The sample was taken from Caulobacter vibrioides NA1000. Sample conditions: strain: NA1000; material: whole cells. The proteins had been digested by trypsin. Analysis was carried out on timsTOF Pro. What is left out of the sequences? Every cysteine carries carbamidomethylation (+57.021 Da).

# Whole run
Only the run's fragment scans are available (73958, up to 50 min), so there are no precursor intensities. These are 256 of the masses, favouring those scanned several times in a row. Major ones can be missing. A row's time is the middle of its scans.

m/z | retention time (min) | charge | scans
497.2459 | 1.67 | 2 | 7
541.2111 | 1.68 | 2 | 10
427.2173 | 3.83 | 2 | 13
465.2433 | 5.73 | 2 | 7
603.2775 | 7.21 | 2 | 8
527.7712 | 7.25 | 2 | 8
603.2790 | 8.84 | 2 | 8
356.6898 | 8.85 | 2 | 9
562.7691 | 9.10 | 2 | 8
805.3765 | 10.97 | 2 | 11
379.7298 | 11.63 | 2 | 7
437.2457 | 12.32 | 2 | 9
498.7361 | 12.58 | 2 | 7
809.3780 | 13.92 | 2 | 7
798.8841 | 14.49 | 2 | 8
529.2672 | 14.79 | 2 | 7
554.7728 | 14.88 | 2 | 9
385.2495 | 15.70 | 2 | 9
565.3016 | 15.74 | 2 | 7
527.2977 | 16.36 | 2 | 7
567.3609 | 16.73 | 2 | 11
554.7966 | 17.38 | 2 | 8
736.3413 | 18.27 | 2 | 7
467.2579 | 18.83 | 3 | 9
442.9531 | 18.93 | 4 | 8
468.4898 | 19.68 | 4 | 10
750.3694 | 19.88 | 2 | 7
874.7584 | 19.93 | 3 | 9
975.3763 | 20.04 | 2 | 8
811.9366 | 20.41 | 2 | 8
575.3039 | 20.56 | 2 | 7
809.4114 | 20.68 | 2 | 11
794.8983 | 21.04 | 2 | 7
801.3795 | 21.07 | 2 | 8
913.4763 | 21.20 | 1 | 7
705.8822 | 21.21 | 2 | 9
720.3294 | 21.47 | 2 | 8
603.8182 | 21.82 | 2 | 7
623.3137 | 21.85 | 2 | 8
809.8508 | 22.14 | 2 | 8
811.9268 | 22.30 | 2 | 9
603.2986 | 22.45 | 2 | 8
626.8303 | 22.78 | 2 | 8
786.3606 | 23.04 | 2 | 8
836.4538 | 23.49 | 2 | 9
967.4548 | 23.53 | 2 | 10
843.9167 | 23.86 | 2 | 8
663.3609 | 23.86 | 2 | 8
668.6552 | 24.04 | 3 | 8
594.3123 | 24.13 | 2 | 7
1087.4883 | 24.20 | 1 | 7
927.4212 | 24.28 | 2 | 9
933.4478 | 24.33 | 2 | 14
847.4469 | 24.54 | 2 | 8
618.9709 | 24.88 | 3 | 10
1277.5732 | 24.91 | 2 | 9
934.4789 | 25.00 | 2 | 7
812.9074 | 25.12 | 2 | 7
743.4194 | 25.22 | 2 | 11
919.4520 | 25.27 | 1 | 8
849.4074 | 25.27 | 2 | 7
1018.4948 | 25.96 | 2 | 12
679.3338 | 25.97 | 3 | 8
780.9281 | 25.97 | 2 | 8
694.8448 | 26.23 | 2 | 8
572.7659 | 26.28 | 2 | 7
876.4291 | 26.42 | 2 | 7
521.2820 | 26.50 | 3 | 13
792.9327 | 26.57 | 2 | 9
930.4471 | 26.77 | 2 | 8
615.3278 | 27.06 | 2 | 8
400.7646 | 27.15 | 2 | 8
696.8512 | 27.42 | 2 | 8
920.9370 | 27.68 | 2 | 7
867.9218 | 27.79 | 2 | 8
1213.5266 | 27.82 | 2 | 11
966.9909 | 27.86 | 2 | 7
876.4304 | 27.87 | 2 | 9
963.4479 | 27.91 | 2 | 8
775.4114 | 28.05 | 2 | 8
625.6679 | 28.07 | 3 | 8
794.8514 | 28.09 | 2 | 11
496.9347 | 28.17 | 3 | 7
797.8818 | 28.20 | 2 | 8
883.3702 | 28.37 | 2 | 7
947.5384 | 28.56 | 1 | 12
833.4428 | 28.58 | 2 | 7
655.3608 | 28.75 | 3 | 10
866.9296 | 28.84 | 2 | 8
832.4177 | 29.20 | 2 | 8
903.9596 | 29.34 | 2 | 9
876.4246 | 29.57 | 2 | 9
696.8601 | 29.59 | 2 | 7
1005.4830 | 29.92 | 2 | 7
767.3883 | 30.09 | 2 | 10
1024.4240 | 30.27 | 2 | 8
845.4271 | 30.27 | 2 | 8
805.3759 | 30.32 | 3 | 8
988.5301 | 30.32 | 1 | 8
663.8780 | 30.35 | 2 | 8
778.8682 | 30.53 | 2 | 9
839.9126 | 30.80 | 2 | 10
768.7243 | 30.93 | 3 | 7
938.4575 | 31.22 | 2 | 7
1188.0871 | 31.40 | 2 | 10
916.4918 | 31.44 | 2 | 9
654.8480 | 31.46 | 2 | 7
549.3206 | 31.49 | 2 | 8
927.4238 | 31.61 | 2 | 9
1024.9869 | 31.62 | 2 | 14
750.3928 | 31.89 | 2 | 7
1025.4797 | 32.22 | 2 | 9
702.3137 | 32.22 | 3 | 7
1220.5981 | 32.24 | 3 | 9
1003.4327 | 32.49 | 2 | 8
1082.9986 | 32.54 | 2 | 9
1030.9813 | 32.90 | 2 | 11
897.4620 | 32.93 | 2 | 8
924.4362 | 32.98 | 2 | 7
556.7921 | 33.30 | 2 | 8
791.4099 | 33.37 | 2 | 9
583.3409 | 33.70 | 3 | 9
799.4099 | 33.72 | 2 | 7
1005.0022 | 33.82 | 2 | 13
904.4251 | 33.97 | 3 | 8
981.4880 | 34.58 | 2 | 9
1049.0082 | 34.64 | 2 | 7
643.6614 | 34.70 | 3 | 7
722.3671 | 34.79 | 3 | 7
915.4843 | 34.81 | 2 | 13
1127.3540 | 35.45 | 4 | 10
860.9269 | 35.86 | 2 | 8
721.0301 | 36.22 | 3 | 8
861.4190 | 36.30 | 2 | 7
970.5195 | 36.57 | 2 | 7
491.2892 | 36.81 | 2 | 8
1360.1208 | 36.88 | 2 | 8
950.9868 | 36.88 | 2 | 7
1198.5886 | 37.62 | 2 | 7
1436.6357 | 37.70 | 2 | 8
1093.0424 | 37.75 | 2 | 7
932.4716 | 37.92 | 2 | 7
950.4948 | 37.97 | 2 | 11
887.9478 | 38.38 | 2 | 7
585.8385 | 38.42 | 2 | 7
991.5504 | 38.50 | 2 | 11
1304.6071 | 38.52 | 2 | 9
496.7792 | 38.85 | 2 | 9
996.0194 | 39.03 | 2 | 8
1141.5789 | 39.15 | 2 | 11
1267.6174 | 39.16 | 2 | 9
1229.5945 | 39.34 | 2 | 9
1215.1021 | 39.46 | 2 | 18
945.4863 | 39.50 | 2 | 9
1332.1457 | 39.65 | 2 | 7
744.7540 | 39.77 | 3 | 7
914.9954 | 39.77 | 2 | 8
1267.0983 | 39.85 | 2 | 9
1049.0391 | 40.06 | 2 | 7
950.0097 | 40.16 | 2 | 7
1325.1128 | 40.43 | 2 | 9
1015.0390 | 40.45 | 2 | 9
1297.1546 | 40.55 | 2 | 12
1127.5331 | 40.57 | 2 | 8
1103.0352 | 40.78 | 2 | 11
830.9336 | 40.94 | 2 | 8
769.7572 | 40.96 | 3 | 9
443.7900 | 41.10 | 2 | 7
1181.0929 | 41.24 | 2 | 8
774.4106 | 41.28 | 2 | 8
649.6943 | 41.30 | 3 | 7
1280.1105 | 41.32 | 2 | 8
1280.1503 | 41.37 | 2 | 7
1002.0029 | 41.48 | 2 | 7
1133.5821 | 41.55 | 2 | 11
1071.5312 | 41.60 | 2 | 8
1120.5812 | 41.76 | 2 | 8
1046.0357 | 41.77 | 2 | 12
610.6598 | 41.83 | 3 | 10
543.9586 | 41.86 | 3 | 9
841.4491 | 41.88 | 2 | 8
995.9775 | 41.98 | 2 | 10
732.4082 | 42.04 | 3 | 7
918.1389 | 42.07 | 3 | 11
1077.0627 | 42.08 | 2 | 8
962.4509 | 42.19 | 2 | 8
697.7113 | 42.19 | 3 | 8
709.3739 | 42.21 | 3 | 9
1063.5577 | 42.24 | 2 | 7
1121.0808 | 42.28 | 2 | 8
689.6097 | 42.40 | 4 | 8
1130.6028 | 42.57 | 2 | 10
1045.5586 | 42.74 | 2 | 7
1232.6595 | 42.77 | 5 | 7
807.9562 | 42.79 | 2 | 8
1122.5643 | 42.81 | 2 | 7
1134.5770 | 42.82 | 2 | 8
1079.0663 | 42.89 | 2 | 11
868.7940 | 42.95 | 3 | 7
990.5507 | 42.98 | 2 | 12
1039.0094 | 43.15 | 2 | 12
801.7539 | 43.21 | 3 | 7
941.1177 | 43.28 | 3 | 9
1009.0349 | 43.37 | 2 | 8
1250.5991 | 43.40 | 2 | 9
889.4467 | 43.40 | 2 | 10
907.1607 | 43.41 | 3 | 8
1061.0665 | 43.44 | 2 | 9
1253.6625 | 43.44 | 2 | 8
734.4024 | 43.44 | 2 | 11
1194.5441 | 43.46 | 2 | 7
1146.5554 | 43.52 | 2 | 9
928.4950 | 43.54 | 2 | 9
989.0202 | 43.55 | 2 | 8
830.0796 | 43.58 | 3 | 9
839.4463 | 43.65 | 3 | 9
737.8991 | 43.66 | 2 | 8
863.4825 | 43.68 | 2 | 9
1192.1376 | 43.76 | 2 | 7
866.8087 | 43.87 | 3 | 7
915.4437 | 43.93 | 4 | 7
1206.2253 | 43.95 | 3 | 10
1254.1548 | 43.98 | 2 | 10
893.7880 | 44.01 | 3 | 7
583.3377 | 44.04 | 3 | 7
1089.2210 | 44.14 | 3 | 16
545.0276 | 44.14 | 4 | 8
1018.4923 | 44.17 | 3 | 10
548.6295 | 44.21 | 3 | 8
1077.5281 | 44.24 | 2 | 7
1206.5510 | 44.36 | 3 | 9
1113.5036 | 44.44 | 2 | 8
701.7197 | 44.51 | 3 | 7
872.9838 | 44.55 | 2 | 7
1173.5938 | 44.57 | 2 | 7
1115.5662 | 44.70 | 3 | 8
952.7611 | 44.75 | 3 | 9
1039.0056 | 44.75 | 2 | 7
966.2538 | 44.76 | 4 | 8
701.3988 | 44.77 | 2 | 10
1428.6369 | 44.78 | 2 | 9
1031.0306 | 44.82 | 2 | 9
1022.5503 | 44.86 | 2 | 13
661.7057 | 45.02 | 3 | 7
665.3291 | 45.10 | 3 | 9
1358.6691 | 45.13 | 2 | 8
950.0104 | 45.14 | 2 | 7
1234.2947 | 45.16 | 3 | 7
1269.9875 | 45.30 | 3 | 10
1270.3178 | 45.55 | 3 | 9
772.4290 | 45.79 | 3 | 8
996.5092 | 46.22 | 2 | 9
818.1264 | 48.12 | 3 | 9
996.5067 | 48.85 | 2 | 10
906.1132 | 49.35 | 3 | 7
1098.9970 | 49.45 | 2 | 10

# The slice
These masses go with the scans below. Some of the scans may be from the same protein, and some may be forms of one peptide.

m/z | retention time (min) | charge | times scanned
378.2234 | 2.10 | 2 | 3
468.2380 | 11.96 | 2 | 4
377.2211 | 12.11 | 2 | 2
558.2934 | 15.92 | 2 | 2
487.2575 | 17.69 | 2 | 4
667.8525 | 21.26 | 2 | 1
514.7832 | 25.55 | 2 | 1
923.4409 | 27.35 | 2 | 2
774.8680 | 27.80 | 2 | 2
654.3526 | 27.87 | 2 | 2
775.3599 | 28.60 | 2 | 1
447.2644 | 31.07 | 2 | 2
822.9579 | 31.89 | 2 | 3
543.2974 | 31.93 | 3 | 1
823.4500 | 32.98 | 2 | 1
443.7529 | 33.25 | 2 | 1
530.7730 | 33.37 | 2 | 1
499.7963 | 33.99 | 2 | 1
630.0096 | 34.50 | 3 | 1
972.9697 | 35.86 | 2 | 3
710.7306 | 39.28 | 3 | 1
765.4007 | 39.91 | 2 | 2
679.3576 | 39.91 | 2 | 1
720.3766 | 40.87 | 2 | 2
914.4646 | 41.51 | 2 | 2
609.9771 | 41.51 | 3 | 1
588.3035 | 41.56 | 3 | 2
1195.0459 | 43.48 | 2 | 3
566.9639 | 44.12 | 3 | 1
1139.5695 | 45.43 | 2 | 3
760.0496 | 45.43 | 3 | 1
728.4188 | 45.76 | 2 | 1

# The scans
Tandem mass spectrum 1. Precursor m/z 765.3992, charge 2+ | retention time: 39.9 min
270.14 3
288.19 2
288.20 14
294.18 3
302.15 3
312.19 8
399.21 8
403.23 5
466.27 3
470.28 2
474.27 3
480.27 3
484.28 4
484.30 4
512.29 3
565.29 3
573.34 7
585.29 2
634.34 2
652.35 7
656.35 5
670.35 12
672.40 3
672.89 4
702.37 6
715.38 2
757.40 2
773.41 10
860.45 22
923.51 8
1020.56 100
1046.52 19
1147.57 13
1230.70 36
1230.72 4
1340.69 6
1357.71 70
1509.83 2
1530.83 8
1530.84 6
Shortlist:
#1 TAPLTWSAEVADLR (firm, 99%)
Source protein: Chromosome replication regulator protein HdaA (hdaA, A0A0H3C884)
Identified fragments: 270.14 [b3], 288.20 [y2], 294.18 [int(PLT-H2O)], 312.19 [int(PLT)], 403.23 [y3], 466.27 [b5-H2O], 474.27 [y4], 484.28 [b5], 565.29 [y10-H2O²⁺], 573.34 [y5], 652.35 [b6-H2O], 670.35 [b6], 702.37 [y6], 773.41 [y7], 860.45 [y8], 1046.52 [y9], 1147.57 [y10], 1357.71 [y12]

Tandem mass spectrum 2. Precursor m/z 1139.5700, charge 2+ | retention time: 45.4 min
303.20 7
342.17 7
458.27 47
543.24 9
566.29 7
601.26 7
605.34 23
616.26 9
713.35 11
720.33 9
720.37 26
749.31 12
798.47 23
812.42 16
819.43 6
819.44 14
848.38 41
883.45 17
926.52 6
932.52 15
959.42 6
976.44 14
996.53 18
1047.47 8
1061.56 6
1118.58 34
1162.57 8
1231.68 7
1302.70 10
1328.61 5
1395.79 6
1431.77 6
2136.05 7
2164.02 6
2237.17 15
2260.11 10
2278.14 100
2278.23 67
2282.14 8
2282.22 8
Shortlist:
#1 AAAQYEDVQAIGELVDFPSVR (firm, 99%)
Source protein: DUF2939 domain-containing protein (CCNA_02608, A0A0H3CA78)
Identified fragments: 342.17 [b4], 458.27 [y4], 605.34 [y5], 720.37 [y6], 749.31 [b7], 819.44 [y7], 848.38 [b8], 932.52 [y8], 959.42 [b9-NH3], 976.44 [b9], 1047.47 [b10], 1061.56 [y9], 1118.58 [y10], 1302.70 [y12], 1328.61 [b13-H2O], 2136.05 [y19], 2278.14 [precursor]
Probably co-isolated: NLDEAGIVAIGAEVQPGDILVGK [z=2] - 543.24 [b5], 713.35 [b7], 798.47 [y8], 812.42 [b8], 883.45 [b9], 926.52 [y9], 996.53 [b10]

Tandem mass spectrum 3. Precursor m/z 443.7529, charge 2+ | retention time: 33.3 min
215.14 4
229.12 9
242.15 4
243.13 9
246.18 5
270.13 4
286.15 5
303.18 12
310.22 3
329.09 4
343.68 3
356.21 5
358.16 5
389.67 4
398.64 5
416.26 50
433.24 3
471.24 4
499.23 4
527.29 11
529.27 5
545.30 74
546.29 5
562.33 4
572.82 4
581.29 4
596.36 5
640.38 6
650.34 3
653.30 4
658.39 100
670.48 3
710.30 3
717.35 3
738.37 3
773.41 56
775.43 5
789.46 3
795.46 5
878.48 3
Shortlist:
#1 LDELQIR (tentative, 60%)
#2 LDELIQR (speculative, 25%)
Source protein: Uncharacterized protein (CA606_09180, A0A290MKB6), if the peptide is right
Identified fragments for the first candidate: 229.12 [b2], 242.15 [int(LQ)], 243.13 [int(EL)], 358.16 [b3], 416.26 [y3], 471.24 [b4], 581.29 [b5-H2O], 640.38 [y5-H2O], 658.39 [y5], 773.41 [y6]

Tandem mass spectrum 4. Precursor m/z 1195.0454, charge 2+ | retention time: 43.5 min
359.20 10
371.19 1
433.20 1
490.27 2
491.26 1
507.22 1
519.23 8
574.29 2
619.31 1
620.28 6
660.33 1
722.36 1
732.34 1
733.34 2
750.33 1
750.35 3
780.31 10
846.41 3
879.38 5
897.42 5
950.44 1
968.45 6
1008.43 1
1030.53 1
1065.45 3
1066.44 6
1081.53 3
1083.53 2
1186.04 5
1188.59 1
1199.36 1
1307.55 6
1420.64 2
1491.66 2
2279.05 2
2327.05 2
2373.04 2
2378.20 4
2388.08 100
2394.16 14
Shortlist: unidentified
Some peaks fit a peptide that may have been co-isolated: ALEGFTMFALNQGEVCTCPSR [z=2] - 359.20 [y3], 371.19 [b4], 519.23 [y4], 619.31 [b6], 620.28 [y5], 750.35 [b7], 780.31 [y6], 879.38 [y7], 897.42 [b8], 968.45 [b9], 1008.43 [y8], 1065.45 [y9], 1081.53 [b10], 1307.55 [y11], 1491.66 [y13]

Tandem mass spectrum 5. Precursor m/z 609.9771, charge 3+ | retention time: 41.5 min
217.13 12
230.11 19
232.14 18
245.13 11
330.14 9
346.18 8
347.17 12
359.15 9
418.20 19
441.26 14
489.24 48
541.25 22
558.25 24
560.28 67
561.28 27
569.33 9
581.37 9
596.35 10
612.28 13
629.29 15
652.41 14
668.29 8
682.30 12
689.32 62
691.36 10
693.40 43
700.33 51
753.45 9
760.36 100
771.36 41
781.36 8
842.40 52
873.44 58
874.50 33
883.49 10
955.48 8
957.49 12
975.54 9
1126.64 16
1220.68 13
Shortlist:
#1 SAAEAQAAAALLAEAAADGR (firm, 99%)
Source protein: Chromosome replication regulator protein HdaA (hdaA, A0A0H3C884)
Identified fragments: 230.11 [b3], 232.14 [y2], 245.13 [y5²⁺], 330.14 [y3-NH3], 347.17 [y3], 359.15 [b4], 418.20 [y4], 489.24 [y5], 558.25 [b6], 560.28 [y6], 629.29 [b7], 689.32 [y7], 691.36 [y15-NH3²⁺], 700.33 [b8], 760.36 [y8], 771.36 [b9], 842.40 [b10], 873.44 [y9], 955.48 [b11]

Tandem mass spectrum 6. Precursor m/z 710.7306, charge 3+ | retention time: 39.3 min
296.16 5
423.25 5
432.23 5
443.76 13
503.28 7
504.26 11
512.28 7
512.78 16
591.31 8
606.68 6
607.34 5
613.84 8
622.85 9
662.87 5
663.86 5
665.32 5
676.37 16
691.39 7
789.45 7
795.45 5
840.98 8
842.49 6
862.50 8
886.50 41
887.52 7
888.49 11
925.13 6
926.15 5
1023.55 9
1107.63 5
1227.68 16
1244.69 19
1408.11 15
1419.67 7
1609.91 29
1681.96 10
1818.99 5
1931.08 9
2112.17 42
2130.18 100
Shortlist:
#1 QALHAAVLGFVHPITGETLR (good, 90%)
Source protein: Pseudouridine synthase (CCNA_00485, A0A0H3C4T0)
Identified fragments: 296.16 [b3-NH3], 432.23 [b4-H2O], 443.76 [y8²⁺], 503.28 [b5-H2O], 504.26 [b5-NH3], 512.28 [y9²⁺], 613.84 [b12-H2O²⁺], 622.85 [b12²⁺], 662.87 [b13-NH3²⁺], 663.86 [y12²⁺], 676.37 [y6], 691.39 [b7], 789.45 [y7], 840.98 [y16²⁺], 886.50 [y8], 1023.55 [y9], 1107.63 [b11], 1227.68 [b12-NH3], 1244.69 [b12], 1609.91 [y15], 1931.08 [y18], 2130.18 [precursor]

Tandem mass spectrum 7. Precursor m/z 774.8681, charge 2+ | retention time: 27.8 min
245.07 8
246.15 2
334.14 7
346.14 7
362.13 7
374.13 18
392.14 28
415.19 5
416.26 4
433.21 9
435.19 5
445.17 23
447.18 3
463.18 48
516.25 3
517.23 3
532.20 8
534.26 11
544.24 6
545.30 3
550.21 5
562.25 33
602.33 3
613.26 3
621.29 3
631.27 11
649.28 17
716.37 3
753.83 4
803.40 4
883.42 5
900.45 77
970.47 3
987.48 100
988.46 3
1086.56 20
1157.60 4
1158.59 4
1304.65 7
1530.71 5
Shortlist:
#1 EDFAVSPSNGEAVAR (firm, 99%)
Source protein: Chromosome replication regulator protein HdaA (hdaA, A0A0H3C884)
Identified fragments: 245.07 [b2], 246.15 [y2], 334.14 [int(DFA)], 374.13 [b3-H2O], 392.14 [b3], 416.26 [y4], 433.21 [int(DFAV)], 435.19 [a4], 445.17 [b4-H2O], 463.18 [b4], 534.26 [a5], 544.24 [b5-H2O], 545.30 [y5], 562.25 [b5], 602.33 [y6], 621.29 [a6], 631.27 [b6-H2O], 649.28 [b6], 716.37 [y7], 803.40 [y8], 883.42 [y9-NH3], 900.45 [y9], 970.47 [y10-NH3], 987.48 [y10], 1086.56 [y11], 1157.60 [y12], 1158.59 [y12 13C], 1304.65 [y13]

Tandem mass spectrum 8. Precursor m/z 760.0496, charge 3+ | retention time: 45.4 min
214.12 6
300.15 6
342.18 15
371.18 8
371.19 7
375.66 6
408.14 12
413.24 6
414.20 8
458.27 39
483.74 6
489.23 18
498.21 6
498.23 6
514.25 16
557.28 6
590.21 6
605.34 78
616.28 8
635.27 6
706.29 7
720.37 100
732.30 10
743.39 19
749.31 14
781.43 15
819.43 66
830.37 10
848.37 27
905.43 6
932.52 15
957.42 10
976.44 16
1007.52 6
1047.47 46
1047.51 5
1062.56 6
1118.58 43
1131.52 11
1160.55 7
The same neutral mass as scan 2, in a different charge state and at about the same time. Shared peaks include scan 2's b9, b10, y4, y5, y6, y7, y8 and y10.
Shortlist:
#1 AAAQYEDVQAIGELVDFPSVR (firm, 99%)
Source protein: DUF2939 domain-containing protein (CCNA_02608, A0A0H3CA78)
Identified fragments: 214.12 [b3], 342.18 [b4], 371.19 [int(AIGE)], 408.14 [int(YED)], 413.24 [int(IGEL)], 414.20 [int(DVQA)], 458.27 [y4], 605.34 [y5], 616.28 [b6-H2O], 720.37 [y6], 749.31 [b7], 819.43 [y7], 830.37 [b8-H2O], 848.37 [b8], 932.52 [y8], 976.44 [b9], 1047.47 [b10], 1118.58 [y10], 1160.55 [b11]

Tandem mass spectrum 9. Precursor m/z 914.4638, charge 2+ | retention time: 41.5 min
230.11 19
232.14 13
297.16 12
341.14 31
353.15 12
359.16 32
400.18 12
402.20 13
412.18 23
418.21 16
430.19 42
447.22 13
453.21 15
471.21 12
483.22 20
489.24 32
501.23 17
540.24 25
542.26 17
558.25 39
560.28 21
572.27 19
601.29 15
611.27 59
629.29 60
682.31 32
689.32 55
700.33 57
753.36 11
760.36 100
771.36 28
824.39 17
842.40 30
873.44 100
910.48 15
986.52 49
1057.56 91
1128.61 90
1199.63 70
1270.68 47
The same neutral mass as scan 5, at another charge and at about the same time. The peaks in common include scan 5's b10, y2, y4, y5, y6, y7, y8 and y9.
Shortlist:
#1 SAAEAQAAAALLAEAAADGR (firm, 99%)
Source protein: Chromosome replication regulator protein HdaA (hdaA, A0A0H3C884)
Identified fragments: 230.11 [b3], 232.14 [y2], 341.14 [b4-H2O], 359.16 [b4], 400.18 [int(AEAQ)], 402.20 [a5], 412.18 [b5-H2O], 418.21 [y4], 430.19 [b5], 489.24 [y5], 540.24 [b6-H2O], 558.25 [b6], 560.28 [y6], 601.29 [a7], 611.27 [b7-H2O], 629.29 [b7], 682.31 [b8-H2O], 689.32 [y7], 700.33 [b8], 753.36 [b9-H2O], 760.36 [y8], 771.36 [b9], 824.39 [b10-H2O], 842.40 [b10], 873.44 [y9], 986.52 [y10], 1057.56 [y11], 1128.61 [y12], 1199.63 [y13], 1270.68 [y14]

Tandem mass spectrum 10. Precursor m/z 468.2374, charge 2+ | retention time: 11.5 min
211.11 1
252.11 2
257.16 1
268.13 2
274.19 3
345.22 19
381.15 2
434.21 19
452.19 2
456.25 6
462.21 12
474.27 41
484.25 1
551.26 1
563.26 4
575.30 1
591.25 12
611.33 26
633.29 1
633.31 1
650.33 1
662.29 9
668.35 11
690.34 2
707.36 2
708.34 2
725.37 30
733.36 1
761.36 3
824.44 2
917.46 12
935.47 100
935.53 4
Shortlist:
#1 [Glu->pyro-Glu]-EVGGHEAVR (good, 90%)
Source protein: Periplasmic protein (CCNA_03156, A0A0H3CCI1)
Identified fragments: 211.11 [b2], 252.11 [int(GGH)], 257.16 [y2-NH3], 268.13 [b3], 274.19 [y2], 345.22 [y3], 381.15 [int(GGHE)], 434.21 [a5], 462.21 [b5], 474.27 [y4], 563.26 [a6], 591.25 [b6], 611.33 [y5], 650.33 [y6-H2O], 662.29 [b7], 668.35 [y6], 707.36 [y7-H2O], 708.34 [y7-NH3], 725.37 [y7], 733.36 [a8], 761.36 [b8], 824.44 [y8], 935.47 [precursor]

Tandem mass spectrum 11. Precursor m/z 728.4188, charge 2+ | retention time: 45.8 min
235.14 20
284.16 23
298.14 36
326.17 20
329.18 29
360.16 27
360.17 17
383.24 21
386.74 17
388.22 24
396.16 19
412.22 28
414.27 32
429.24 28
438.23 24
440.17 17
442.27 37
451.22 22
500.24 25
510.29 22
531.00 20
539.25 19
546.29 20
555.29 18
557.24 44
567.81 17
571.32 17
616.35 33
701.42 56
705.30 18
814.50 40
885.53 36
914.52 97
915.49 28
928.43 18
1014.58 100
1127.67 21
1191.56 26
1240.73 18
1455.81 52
Shortlist:
#1 TNLLEAISLLSPGK (good, 90%)
Source protein: DNA replication and repair protein RecF (recF, B8GXP9)
Identified fragments: 284.16 [y3-NH3], 329.18 [b3], 388.22 [y4], 414.27 [a4], 442.27 [b4], 571.32 [b5], 701.42 [y7], 814.50 [y8], 885.53 [y9], 1014.58 [y10], 1127.67 [y11], 1240.73 [y12]

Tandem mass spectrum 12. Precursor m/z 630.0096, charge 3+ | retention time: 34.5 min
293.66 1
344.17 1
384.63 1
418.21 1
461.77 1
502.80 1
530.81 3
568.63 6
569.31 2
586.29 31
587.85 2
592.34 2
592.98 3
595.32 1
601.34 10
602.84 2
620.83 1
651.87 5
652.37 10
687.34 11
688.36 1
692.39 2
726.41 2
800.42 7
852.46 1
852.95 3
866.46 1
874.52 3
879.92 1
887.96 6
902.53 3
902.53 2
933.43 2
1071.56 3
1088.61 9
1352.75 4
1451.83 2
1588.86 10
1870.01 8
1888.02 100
Shortlist:
#1 LADHVRPIWLTPAQDR (firm, 99%)
Source protein: DNA replication and repair protein RecF (recF, B8GXP9)
Identified fragments: 293.66 [y5²⁺], 344.17 [y6²⁺], 418.21 [y3], 568.63 [y14³⁺], 586.29 [y5], 592.34 [b10-H2O²⁺], 601.34 [b10²⁺], 651.87 [b11²⁺], 687.34 [y6], 692.39 [b6], 726.41 [y12²⁺], 800.42 [y7], 852.46 [y14²⁺], 874.52 [a8], 887.96 [y15²⁺], 902.53 [b8], 1071.56 [b9-NH3], 1088.61 [b9], 1352.75 [y11], 1451.83 [y12], 1588.86 [y13], 1888.02 [precursor]

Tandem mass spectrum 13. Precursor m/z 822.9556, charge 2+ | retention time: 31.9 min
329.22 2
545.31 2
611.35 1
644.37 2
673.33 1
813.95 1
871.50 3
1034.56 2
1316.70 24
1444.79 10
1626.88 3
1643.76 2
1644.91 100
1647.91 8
Shortlist:
#1 SLKPGQYNLVVEAAR (good, 90%)
Source protein: Periplasmic protein (CCNA_03156, A0A0H3CCI1)
Identified fragments: 329.22 [b3], 545.31 [y5], 611.35 [b6], 644.37 [y6], 673.33 [int(PGQYNL)], 813.95 [precursor-H2O²⁺], 871.50 [y8], 1034.56 [y9], 1316.70 [y12], 1444.79 [y13], 1644.91 [precursor]

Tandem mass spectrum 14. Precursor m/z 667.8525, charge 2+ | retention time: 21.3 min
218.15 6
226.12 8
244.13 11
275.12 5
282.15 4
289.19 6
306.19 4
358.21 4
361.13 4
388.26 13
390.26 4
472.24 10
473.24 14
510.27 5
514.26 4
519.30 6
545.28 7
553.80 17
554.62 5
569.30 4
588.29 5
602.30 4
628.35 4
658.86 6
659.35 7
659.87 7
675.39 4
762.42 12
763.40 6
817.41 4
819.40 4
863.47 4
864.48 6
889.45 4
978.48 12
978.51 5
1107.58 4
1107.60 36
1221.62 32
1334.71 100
Shortlist:
#1 LDKDTSGVMVAAK (firm, 99%)
Source protein: Pseudouridine synthase (CCNA_00485, A0A0H3C4T0)
Identified fragments: 218.15 [y2], 244.13 [int(SGV)], 289.19 [y3], 361.13 [int(DTSG)], 388.26 [y4], 472.24 [b4], 519.30 [y5], 545.28 [y11-NH3²⁺], 553.80 [y11²⁺], 602.30 [y12-H2O²⁺], 658.86 [precursor-H2O²⁺], 659.35 [precursor-NH3²⁺], 675.39 [y7], 762.42 [y8], 863.47 [y9], 978.51 [y10], 1221.62 [y12], 1334.71 [precursor]

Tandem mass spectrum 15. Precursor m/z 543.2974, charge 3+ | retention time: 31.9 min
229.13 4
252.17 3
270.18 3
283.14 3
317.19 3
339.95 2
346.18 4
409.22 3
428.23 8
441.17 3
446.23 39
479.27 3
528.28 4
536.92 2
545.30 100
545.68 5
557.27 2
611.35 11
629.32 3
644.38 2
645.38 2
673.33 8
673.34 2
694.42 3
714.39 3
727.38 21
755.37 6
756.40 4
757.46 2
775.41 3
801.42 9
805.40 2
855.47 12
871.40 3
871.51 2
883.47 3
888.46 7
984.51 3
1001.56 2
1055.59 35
Against scan 13, the neutral mass is about 17.03 Da lighter. The peaks in common include that scan's b6, y5 and y6.
Shortlist:
#1 SLKPGQYN[Ammonia-loss]LVVEAAR (fair, 65%)
Source protein: Periplasmic protein (CCNA_03156, A0A0H3CCI1), if the peptide is right
Identified fragments: 229.13 [y2-NH3], 283.14 [int(PGQ)], 317.19 [y3], 428.23 [y4-H2O], 446.23 [y4], 528.28 [y5-NH3], 545.30 [y5], 611.35 [b6], 644.38 [y6], 714.39 [y13²⁺], 727.38 [b14²⁺], 756.40 [b7-H2O], 757.46 [y7], 984.51 [b9]

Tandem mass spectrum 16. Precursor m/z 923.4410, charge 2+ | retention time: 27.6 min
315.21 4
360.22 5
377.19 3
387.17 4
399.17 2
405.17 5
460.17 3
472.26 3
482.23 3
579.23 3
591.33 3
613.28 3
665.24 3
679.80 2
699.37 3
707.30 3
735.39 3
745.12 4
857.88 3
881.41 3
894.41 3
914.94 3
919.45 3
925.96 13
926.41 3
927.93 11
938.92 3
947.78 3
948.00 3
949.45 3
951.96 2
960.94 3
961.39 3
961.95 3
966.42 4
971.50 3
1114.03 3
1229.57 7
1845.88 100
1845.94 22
Shortlist: none found

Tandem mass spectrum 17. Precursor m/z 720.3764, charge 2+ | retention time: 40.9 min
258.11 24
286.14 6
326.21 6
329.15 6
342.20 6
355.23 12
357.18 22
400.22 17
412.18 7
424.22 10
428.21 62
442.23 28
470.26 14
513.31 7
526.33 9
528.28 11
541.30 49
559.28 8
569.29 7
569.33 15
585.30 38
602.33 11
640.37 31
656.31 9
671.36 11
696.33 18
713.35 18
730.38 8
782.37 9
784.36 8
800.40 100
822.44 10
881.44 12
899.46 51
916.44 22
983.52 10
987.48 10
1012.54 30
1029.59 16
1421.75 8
Shortlist: no peptide assigned

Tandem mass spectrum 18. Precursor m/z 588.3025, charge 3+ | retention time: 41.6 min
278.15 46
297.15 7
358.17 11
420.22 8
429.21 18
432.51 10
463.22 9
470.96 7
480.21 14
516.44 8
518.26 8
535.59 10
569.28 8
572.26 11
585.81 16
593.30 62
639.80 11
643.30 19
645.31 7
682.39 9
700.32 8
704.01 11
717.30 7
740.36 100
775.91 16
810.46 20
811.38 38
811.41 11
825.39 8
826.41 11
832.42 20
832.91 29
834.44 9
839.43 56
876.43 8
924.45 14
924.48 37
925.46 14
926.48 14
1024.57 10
Shortlist:
#1 VDGGDKAPALVFLSDMK (firm, 99%)
Source protein: glutathione-specific gamma-glutamylcyclotransferase (CCNA_02303, A0A0H3CAC2)
Identified fragments: 278.15 [y2], 297.15 [y5²⁺], 420.22 [y7²⁺], 463.22 [int(FLSD)], 480.21 [y4], 572.26 [b6], 585.81 [b12²⁺], 593.30 [y5], 643.30 [b7], 740.36 [b8], 811.41 [b9], 832.42 [y16²⁺], 839.43 [y7], 924.48 [b10]

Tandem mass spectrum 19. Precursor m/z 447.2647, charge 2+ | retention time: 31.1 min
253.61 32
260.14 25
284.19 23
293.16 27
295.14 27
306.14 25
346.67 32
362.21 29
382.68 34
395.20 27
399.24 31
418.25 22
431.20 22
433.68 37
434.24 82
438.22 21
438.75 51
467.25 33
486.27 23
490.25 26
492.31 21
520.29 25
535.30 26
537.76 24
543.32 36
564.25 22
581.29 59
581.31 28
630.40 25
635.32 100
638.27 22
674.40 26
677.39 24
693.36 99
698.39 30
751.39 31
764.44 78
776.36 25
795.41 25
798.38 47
Shortlist:
#1 KALFTWK (good, 85%)
Source protein: DUF2939 domain-containing protein (CCNA_02608, A0A0H3CA78)
Identified fragments: 434.24 [y3], 438.75 [precursor-NH3²⁺], 543.32 [b5-H2O], 581.31 [y4]

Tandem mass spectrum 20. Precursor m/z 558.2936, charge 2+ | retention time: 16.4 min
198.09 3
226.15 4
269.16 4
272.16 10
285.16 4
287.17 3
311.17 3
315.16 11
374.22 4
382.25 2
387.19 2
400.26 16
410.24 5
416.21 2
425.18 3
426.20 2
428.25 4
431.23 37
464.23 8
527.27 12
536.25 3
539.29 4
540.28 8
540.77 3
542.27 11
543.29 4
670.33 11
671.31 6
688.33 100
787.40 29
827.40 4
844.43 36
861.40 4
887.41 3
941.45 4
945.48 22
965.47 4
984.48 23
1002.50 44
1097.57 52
Shortlist:
#1 IGTGVEQGGAAR (firm, 99%)
Source protein: DNA replication and repair protein RecF (recF, B8GXP9)
Identified fragments: 272.16 [b3], 311.17 [b4-H2O], 315.16 [int(GTGV)], 374.22 [y4], 400.26 [a5], 410.24 [b5-H2O], 428.25 [b5], 431.23 [y5], 464.23 [y10-H2O²⁺], 542.27 [y6-NH3], 670.33 [y7-H2O], 671.31 [y7-NH3], 688.33 [y7], 787.40 [y8], 827.40 [y9-NH3], 844.43 [y9], 945.48 [y10], 984.48 [y11-H2O], 1002.50 [y11]

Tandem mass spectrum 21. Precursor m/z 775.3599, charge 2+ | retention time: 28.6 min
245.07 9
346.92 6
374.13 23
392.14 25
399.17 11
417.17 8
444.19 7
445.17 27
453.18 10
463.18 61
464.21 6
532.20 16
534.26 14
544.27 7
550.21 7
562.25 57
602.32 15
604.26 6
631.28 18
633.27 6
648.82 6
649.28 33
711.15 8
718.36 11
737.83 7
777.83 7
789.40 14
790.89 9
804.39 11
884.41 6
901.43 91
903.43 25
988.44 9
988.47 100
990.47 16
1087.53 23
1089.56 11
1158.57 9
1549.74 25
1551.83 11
Relative to scan 7, this peptide measures about 0.98 Da heavier. The peaks in common include that scan's b2, b3, b4, b5, b6 and y6. Moved by the same mass: that scan's y8 to 804.39, y9 to 901.43, y10 to 988.47, y11 to 1087.53, y12 to 1158.57.
Shortlist:
#1 EDFAVSPSN[Deamidated]GEAVAR (good, 95%)
Source protein: Chromosome replication regulator protein HdaA (hdaA, A0A0H3C884)
Identified fragments: 245.07 [b2], 374.13 [b3-H2O], 392.14 [b3], 445.17 [b4-H2O], 463.18 [b4], 534.26 [a5], 544.27 [y11²⁺], 562.25 [b5], 602.32 [y6], 631.28 [b6-H2O], 649.28 [b6], 804.39 [y8], 884.41 [y9-NH3], 901.43 [y9], 988.47 [y10], 1087.53 [y11], 1158.57 [y12]

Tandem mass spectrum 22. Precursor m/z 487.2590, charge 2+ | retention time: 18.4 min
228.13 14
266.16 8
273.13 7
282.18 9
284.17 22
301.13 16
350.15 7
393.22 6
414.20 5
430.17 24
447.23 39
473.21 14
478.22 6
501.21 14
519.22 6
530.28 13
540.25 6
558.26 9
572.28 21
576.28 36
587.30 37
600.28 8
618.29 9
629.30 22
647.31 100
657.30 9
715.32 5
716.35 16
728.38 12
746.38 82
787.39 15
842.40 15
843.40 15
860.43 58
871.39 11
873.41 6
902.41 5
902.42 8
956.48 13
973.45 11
Shortlist:
#1 LNVAEYHK (firm, 99%)
Source protein: Periplasmic protein (CCNA_03156, A0A0H3CCI1)
Identified fragments: 228.13 [b2], 266.16 [y2-H2O], 273.13 [int(YH-CO)], 284.17 [y2], 301.13 [int(YH)], 414.20 [int(NVAE)], 430.17 [int(EYH)], 447.23 [y3], 501.21 [int(AEYH)], 576.28 [y4], 629.30 [y5-H2O], 647.31 [y5], 746.38 [y6], 843.40 [y7-NH3], 860.43 [y7]

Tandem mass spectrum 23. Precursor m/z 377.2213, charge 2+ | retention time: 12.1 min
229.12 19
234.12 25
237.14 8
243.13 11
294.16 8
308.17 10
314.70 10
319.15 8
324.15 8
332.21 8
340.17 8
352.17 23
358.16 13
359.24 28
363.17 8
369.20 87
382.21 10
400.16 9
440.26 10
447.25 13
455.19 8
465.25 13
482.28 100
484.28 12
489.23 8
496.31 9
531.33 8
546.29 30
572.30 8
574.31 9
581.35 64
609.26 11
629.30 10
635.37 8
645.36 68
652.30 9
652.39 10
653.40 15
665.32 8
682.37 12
Shortlist:
#1 TAVLHGR (fair, 80%)
Source protein: glutathione-specific gamma-glutamylcyclotransferase (CCNA_02303, A0A0H3CAC2), if the peptide is right
Identified fragments: 308.17 [int(LHG)], 352.17 [y3-NH3], 369.20 [y3], 465.25 [y4-NH3], 482.28 [y4], 581.35 [y5], 635.37 [y6-NH3], 652.39 [y6]

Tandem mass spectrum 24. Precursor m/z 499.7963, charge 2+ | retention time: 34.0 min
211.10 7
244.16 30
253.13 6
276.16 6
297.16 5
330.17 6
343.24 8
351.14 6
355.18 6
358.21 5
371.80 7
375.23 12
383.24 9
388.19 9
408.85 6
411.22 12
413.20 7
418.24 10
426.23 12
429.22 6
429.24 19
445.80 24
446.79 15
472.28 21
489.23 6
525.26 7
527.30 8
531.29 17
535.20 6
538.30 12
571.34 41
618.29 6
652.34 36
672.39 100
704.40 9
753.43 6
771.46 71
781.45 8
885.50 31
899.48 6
Shortlist:
#1 LNVTVEVPK (firm, 99%)
Source protein: Periplasmic protein (CCNA_03156, A0A0H3CCI1)
Identified fragments: 211.10 [b2-NH3], 244.16 [y2], 330.17 [int(TVE)], 343.24 [y3], 411.22 [b4-NH3], 472.28 [y4], 571.34 [y5], 672.39 [y6], 771.46 [y7], 885.50 [y8]

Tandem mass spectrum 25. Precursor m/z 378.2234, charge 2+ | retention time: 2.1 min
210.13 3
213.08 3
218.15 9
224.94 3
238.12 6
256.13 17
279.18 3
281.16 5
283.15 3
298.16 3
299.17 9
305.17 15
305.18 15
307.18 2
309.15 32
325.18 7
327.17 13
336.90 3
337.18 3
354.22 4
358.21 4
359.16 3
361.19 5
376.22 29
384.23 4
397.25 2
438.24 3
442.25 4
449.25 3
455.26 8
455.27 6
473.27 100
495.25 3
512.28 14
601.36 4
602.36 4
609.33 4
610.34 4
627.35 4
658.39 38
Shortlist:
#1 PGKPASAK (firm, 99%)
Source protein: Periplasmic protein (CCNA_03156, A0A0H3CCI1)
Identified fragments: 218.15 [y2], 238.12 [int(PAS-H2O)], 256.13 [int(PAS)], 305.17 [b7²⁺], 305.18 [y3], 358.21 [y4-H2O], 376.22 [y4], 455.26 [y5-H2O], 473.27 [y5], 601.36 [y6], 609.33 [b7], 658.39 [y7]

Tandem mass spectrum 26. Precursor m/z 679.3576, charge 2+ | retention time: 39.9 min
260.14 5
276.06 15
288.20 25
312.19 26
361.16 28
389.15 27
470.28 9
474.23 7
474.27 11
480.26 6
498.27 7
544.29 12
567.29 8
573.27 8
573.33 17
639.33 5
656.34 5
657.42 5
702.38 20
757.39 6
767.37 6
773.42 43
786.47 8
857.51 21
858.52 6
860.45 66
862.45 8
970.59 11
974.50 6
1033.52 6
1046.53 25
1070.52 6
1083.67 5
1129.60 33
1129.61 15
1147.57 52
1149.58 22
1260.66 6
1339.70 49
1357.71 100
Against scan 1, this peptide measures about 172.08 Da lighter. Shared peaks include scan 1's y2, y4, y5, y6, y7, y8, y9 and y10. Shifted by that mass: scan 1's b5 to 312.19 (b3 here), b6 to 498.27 (b4 here).
Shortlist:
#1 PLTWSAEVADLR (firm, 99%)
Source protein: Chromosome replication regulator protein HdaA (hdaA, A0A0H3C884)
Identified fragments: 288.20 [y2], 312.19 [b3], 470.28 [a4], 474.27 [y4], 480.26 [b4-H2O], 498.27 [b4], 567.29 [b5-H2O], 573.33 [y5], 656.34 [b6], 702.38 [y6], 767.37 [b7-H2O], 773.42 [y7], 860.45 [y8], 1046.53 [y9], 1070.52 [b10], 1147.57 [y10], 1260.66 [y11], 1357.71 [precursor]

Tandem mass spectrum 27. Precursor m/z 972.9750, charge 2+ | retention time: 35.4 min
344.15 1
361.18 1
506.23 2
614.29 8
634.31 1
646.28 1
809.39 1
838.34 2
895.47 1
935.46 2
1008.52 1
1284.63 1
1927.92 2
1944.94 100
Shortlist:
#1 GRGEVDPALDGFEQIDAR (tentative, 60%)
Source protein: Methyltransferase (CCNA_00227, A0A0H3C429), if the peptide is right
Identified fragments: 344.15 [y3-NH3], 361.18 [y3], 614.29 [b6], 895.47 [b9], 935.46 [y8], 1944.94 [precursor]

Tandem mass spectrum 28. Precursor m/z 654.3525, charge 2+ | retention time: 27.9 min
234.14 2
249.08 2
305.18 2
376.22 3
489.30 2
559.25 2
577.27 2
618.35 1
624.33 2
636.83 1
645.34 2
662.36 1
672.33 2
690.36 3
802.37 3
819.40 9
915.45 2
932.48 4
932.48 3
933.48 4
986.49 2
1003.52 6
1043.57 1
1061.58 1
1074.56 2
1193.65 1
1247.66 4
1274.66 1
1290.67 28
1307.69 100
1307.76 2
Shortlist:
#1 THQIRVHMASK (speculative, 35%)
Source protein: Pseudouridine synthase (CCNA_00485, A0A0H3C4T0), if the peptide is right
Identified fragments: 234.14 [y2], 305.18 [y3], 618.35 [b5-H2O], 645.34 [precursor-H2O²⁺], 986.49 [b8-NH3], 1003.52 [b8], 1074.56 [b9], 1307.69 [precursor]

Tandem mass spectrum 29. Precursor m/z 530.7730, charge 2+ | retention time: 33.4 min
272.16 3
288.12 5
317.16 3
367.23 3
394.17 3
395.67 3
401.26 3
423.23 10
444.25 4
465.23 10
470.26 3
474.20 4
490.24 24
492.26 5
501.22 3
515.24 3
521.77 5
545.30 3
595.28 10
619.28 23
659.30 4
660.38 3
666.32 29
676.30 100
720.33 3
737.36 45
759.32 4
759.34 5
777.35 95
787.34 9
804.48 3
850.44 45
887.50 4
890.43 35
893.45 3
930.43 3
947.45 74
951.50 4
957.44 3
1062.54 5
Shortlist:
#1 LGLTGEWER (firm, 99%)
Source protein: DNA replication and repair protein RecF (recF, B8GXP9)
Identified fragments: 272.16 [int(GLT)], 288.12 [int(TGE)], 367.23 [b4-H2O], 465.23 [y8-H2O²⁺], 474.20 [int(TGEW)], 490.24 [y3], 521.77 [precursor-H2O²⁺], 619.28 [y4], 676.30 [y5], 759.34 [y6-H2O], 777.35 [y6], 890.43 [y7], 930.43 [y8-NH3], 947.45 [y8]

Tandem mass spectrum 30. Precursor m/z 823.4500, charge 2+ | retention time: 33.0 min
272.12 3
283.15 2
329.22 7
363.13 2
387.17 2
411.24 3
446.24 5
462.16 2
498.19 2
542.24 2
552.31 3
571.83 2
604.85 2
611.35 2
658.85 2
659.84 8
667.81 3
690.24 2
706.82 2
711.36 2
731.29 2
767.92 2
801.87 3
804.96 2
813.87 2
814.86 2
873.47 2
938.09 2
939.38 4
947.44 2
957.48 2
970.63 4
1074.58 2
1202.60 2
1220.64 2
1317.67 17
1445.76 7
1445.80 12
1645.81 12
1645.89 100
Shortlist:
#1 SLKPGQYN[Deamidated]LVVEAAR (tentative, 50%)
Source protein: Periplasmic protein (CCNA_03156, A0A0H3CCI1), if the peptide is right
Identified fragments: 329.22 [b3], 446.24 [y4], 611.35 [b6], 1202.60 [y11-H2O], 1220.64 [y11], 1317.67 [y12], 1445.76 [y13], 1645.89 [precursor]

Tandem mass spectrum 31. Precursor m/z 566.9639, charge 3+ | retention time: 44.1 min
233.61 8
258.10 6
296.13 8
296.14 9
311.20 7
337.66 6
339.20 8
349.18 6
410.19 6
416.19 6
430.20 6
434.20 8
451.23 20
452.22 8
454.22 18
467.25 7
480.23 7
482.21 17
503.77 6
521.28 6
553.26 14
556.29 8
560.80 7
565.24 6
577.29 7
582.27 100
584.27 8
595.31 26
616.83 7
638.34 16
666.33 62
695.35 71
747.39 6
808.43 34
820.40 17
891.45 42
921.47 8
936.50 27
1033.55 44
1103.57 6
Shortlist:
#1 THGWLAPGAILMFER (firm, 99%)
Source protein: Methyltransferase (CCNA_00227, A0A0H3C429)
Identified fragments: 296.14 [b3], 434.20 [y3-NH3], 451.23 [y3], 454.22 [a4], 482.21 [b4], 565.24 [y4-NH3], 577.29 [b5-H2O], 582.27 [y4], 595.31 [b5], 638.34 [a6], 666.33 [b6], 695.35 [y5], 808.43 [y6], 820.40 [b8], 891.45 [b9], 936.50 [y8], 1033.55 [y9]

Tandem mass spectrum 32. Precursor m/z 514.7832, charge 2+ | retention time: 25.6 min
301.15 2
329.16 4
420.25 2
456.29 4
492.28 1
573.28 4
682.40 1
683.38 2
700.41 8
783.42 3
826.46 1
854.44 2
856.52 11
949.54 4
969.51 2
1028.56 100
Shortlist:
#1 GDRPFPLAR (firm, 99%)
Source protein: DNA replication and repair protein RecF (recF, B8GXP9)
Identified fragments: 329.16 [b3], 420.25 [y7-NH3²⁺], 456.29 [y4], 573.28 [b5], 683.38 [y6-NH3], 700.41 [y6], 783.42 [b7], 826.46 [a8], 854.44 [b8], 856.52 [y7], 1028.56 [precursor]

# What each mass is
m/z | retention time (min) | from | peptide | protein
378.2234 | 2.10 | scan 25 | PGKPASAK | Periplasmic protein (A0A0H3CCI1)
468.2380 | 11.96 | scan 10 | [Glu->pyro-Glu]-EVGGHEAVR | Periplasmic protein (A0A0H3CCI1)
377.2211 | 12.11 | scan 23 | TAVLHGR (uncertain) | glutathione-specific gamma-glutamylcyclotransferase (A0A0H3CAC2), if the peptide is right
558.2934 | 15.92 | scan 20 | IGTGVEQGGAAR | recF
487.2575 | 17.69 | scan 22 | LNVAEYHK | Periplasmic protein (A0A0H3CCI1)
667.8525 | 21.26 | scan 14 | LDKDTSGVMVAAK | Pseudouridine synthase (A0A0H3C4T0)
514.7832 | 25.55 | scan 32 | GDRPFPLAR | recF
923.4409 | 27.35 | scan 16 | unknown | -
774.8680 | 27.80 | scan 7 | EDFAVSPSNGEAVAR | hdaA
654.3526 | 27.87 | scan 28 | THQIRVHMASK (only a guess) | Pseudouridine synthase (A0A0H3C4T0), if the peptide is right
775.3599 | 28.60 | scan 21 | EDFAVSPSN[Deamidated]GEAVAR | hdaA
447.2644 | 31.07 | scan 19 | KALFTWK | DUF2939 domain-containing protein (A0A0H3CA78)
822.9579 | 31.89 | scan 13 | SLKPGQYNLVVEAAR | Periplasmic protein (A0A0H3CCI1)
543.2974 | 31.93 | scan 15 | SLKPGQYN[Ammonia-loss]LVVEAAR (uncertain) | Periplasmic protein (A0A0H3CCI1), if the peptide is right
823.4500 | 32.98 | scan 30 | SLKPGQYN[Deamidated]LVVEAAR (only a guess) | Periplasmic protein (A0A0H3CCI1), if the peptide is right
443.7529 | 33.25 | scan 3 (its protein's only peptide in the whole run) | LDELQIR (uncertain) | Uncharacterized protein (A0A290MKB6), if the peptide is right (rests on one peptide)
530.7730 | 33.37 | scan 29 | LGLTGEWER | recF
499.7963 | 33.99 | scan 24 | LNVTVEVPK | Periplasmic protein (A0A0H3CCI1)
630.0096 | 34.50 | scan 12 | LADHVRPIWLTPAQDR | recF
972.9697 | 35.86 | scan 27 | GRGEVDPALDGFEQIDAR (uncertain) | Methyltransferase (A0A0H3C429), if the peptide is right
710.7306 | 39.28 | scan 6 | QALHAAVLGFVHPITGETLR | Pseudouridine synthase (A0A0H3C4T0)
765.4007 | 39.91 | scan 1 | TAPLTWSAEVADLR | hdaA
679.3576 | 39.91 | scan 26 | PLTWSAEVADLR | hdaA
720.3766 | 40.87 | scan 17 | unknown | -
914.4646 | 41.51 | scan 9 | SAAEAQAAAALLAEAAADGR | hdaA
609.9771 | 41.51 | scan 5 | SAAEAQAAAALLAEAAADGR | hdaA
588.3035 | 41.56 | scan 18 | VDGGDKAPALVFLSDMK | glutathione-specific gamma-glutamylcyclotransferase (A0A0H3CAC2)
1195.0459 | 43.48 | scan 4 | unknown | -
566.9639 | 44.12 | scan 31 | THGWLAPGAILMFER | Methyltransferase (A0A0H3C429)
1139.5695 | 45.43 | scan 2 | AAAQYEDVQAIGELVDFPSVR | DUF2939 domain-containing protein (A0A0H3CA78)
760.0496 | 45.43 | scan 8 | AAAQYEDVQAIGELVDFPSVR | DUF2939 domain-containing protein (A0A0H3CA78)
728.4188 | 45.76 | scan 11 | TNLLEAISLLSPGK | recF

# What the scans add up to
- Scans 1, 5, 7, 9, 21 and 26: 4 peptides of Chromosome replication regulator protein HdaA (hdaA, A0A0H3C884). These scans cover residues 18-32, 129-142 and 191-210 of its 230 residues.
- Scans 2, 8 and 19: 2 peptides of DUF2939 domain-containing protein (CCNA_02608, A0A0H3CA78). These scans cover residues 35-55 and 173-179 of its 192 residues.
- Scans 6 and 14: 2 peptides of Pseudouridine synthase (CCNA_00485, A0A0H3C4T0). These scans cover residues 161-173 and 304-323 of its 342 residues. Scan 28 may belong here too.
- Scans 10, 13, 22, 24 and 25: 5 peptides of Periplasmic protein (CCNA_03156, A0A0H3CCI1). These scans cover residues 24-40, 120-143 and 151-158 of its 171 residues. Scans 15 and 30 may belong here too.
- Scans 11, 12, 20, 29 and 32: 5 peptides of DNA replication and repair protein RecF (recF, B8GXP9). These scans cover residues 40-53, 92-103, 118-133 and 223-240 of its 387 residues.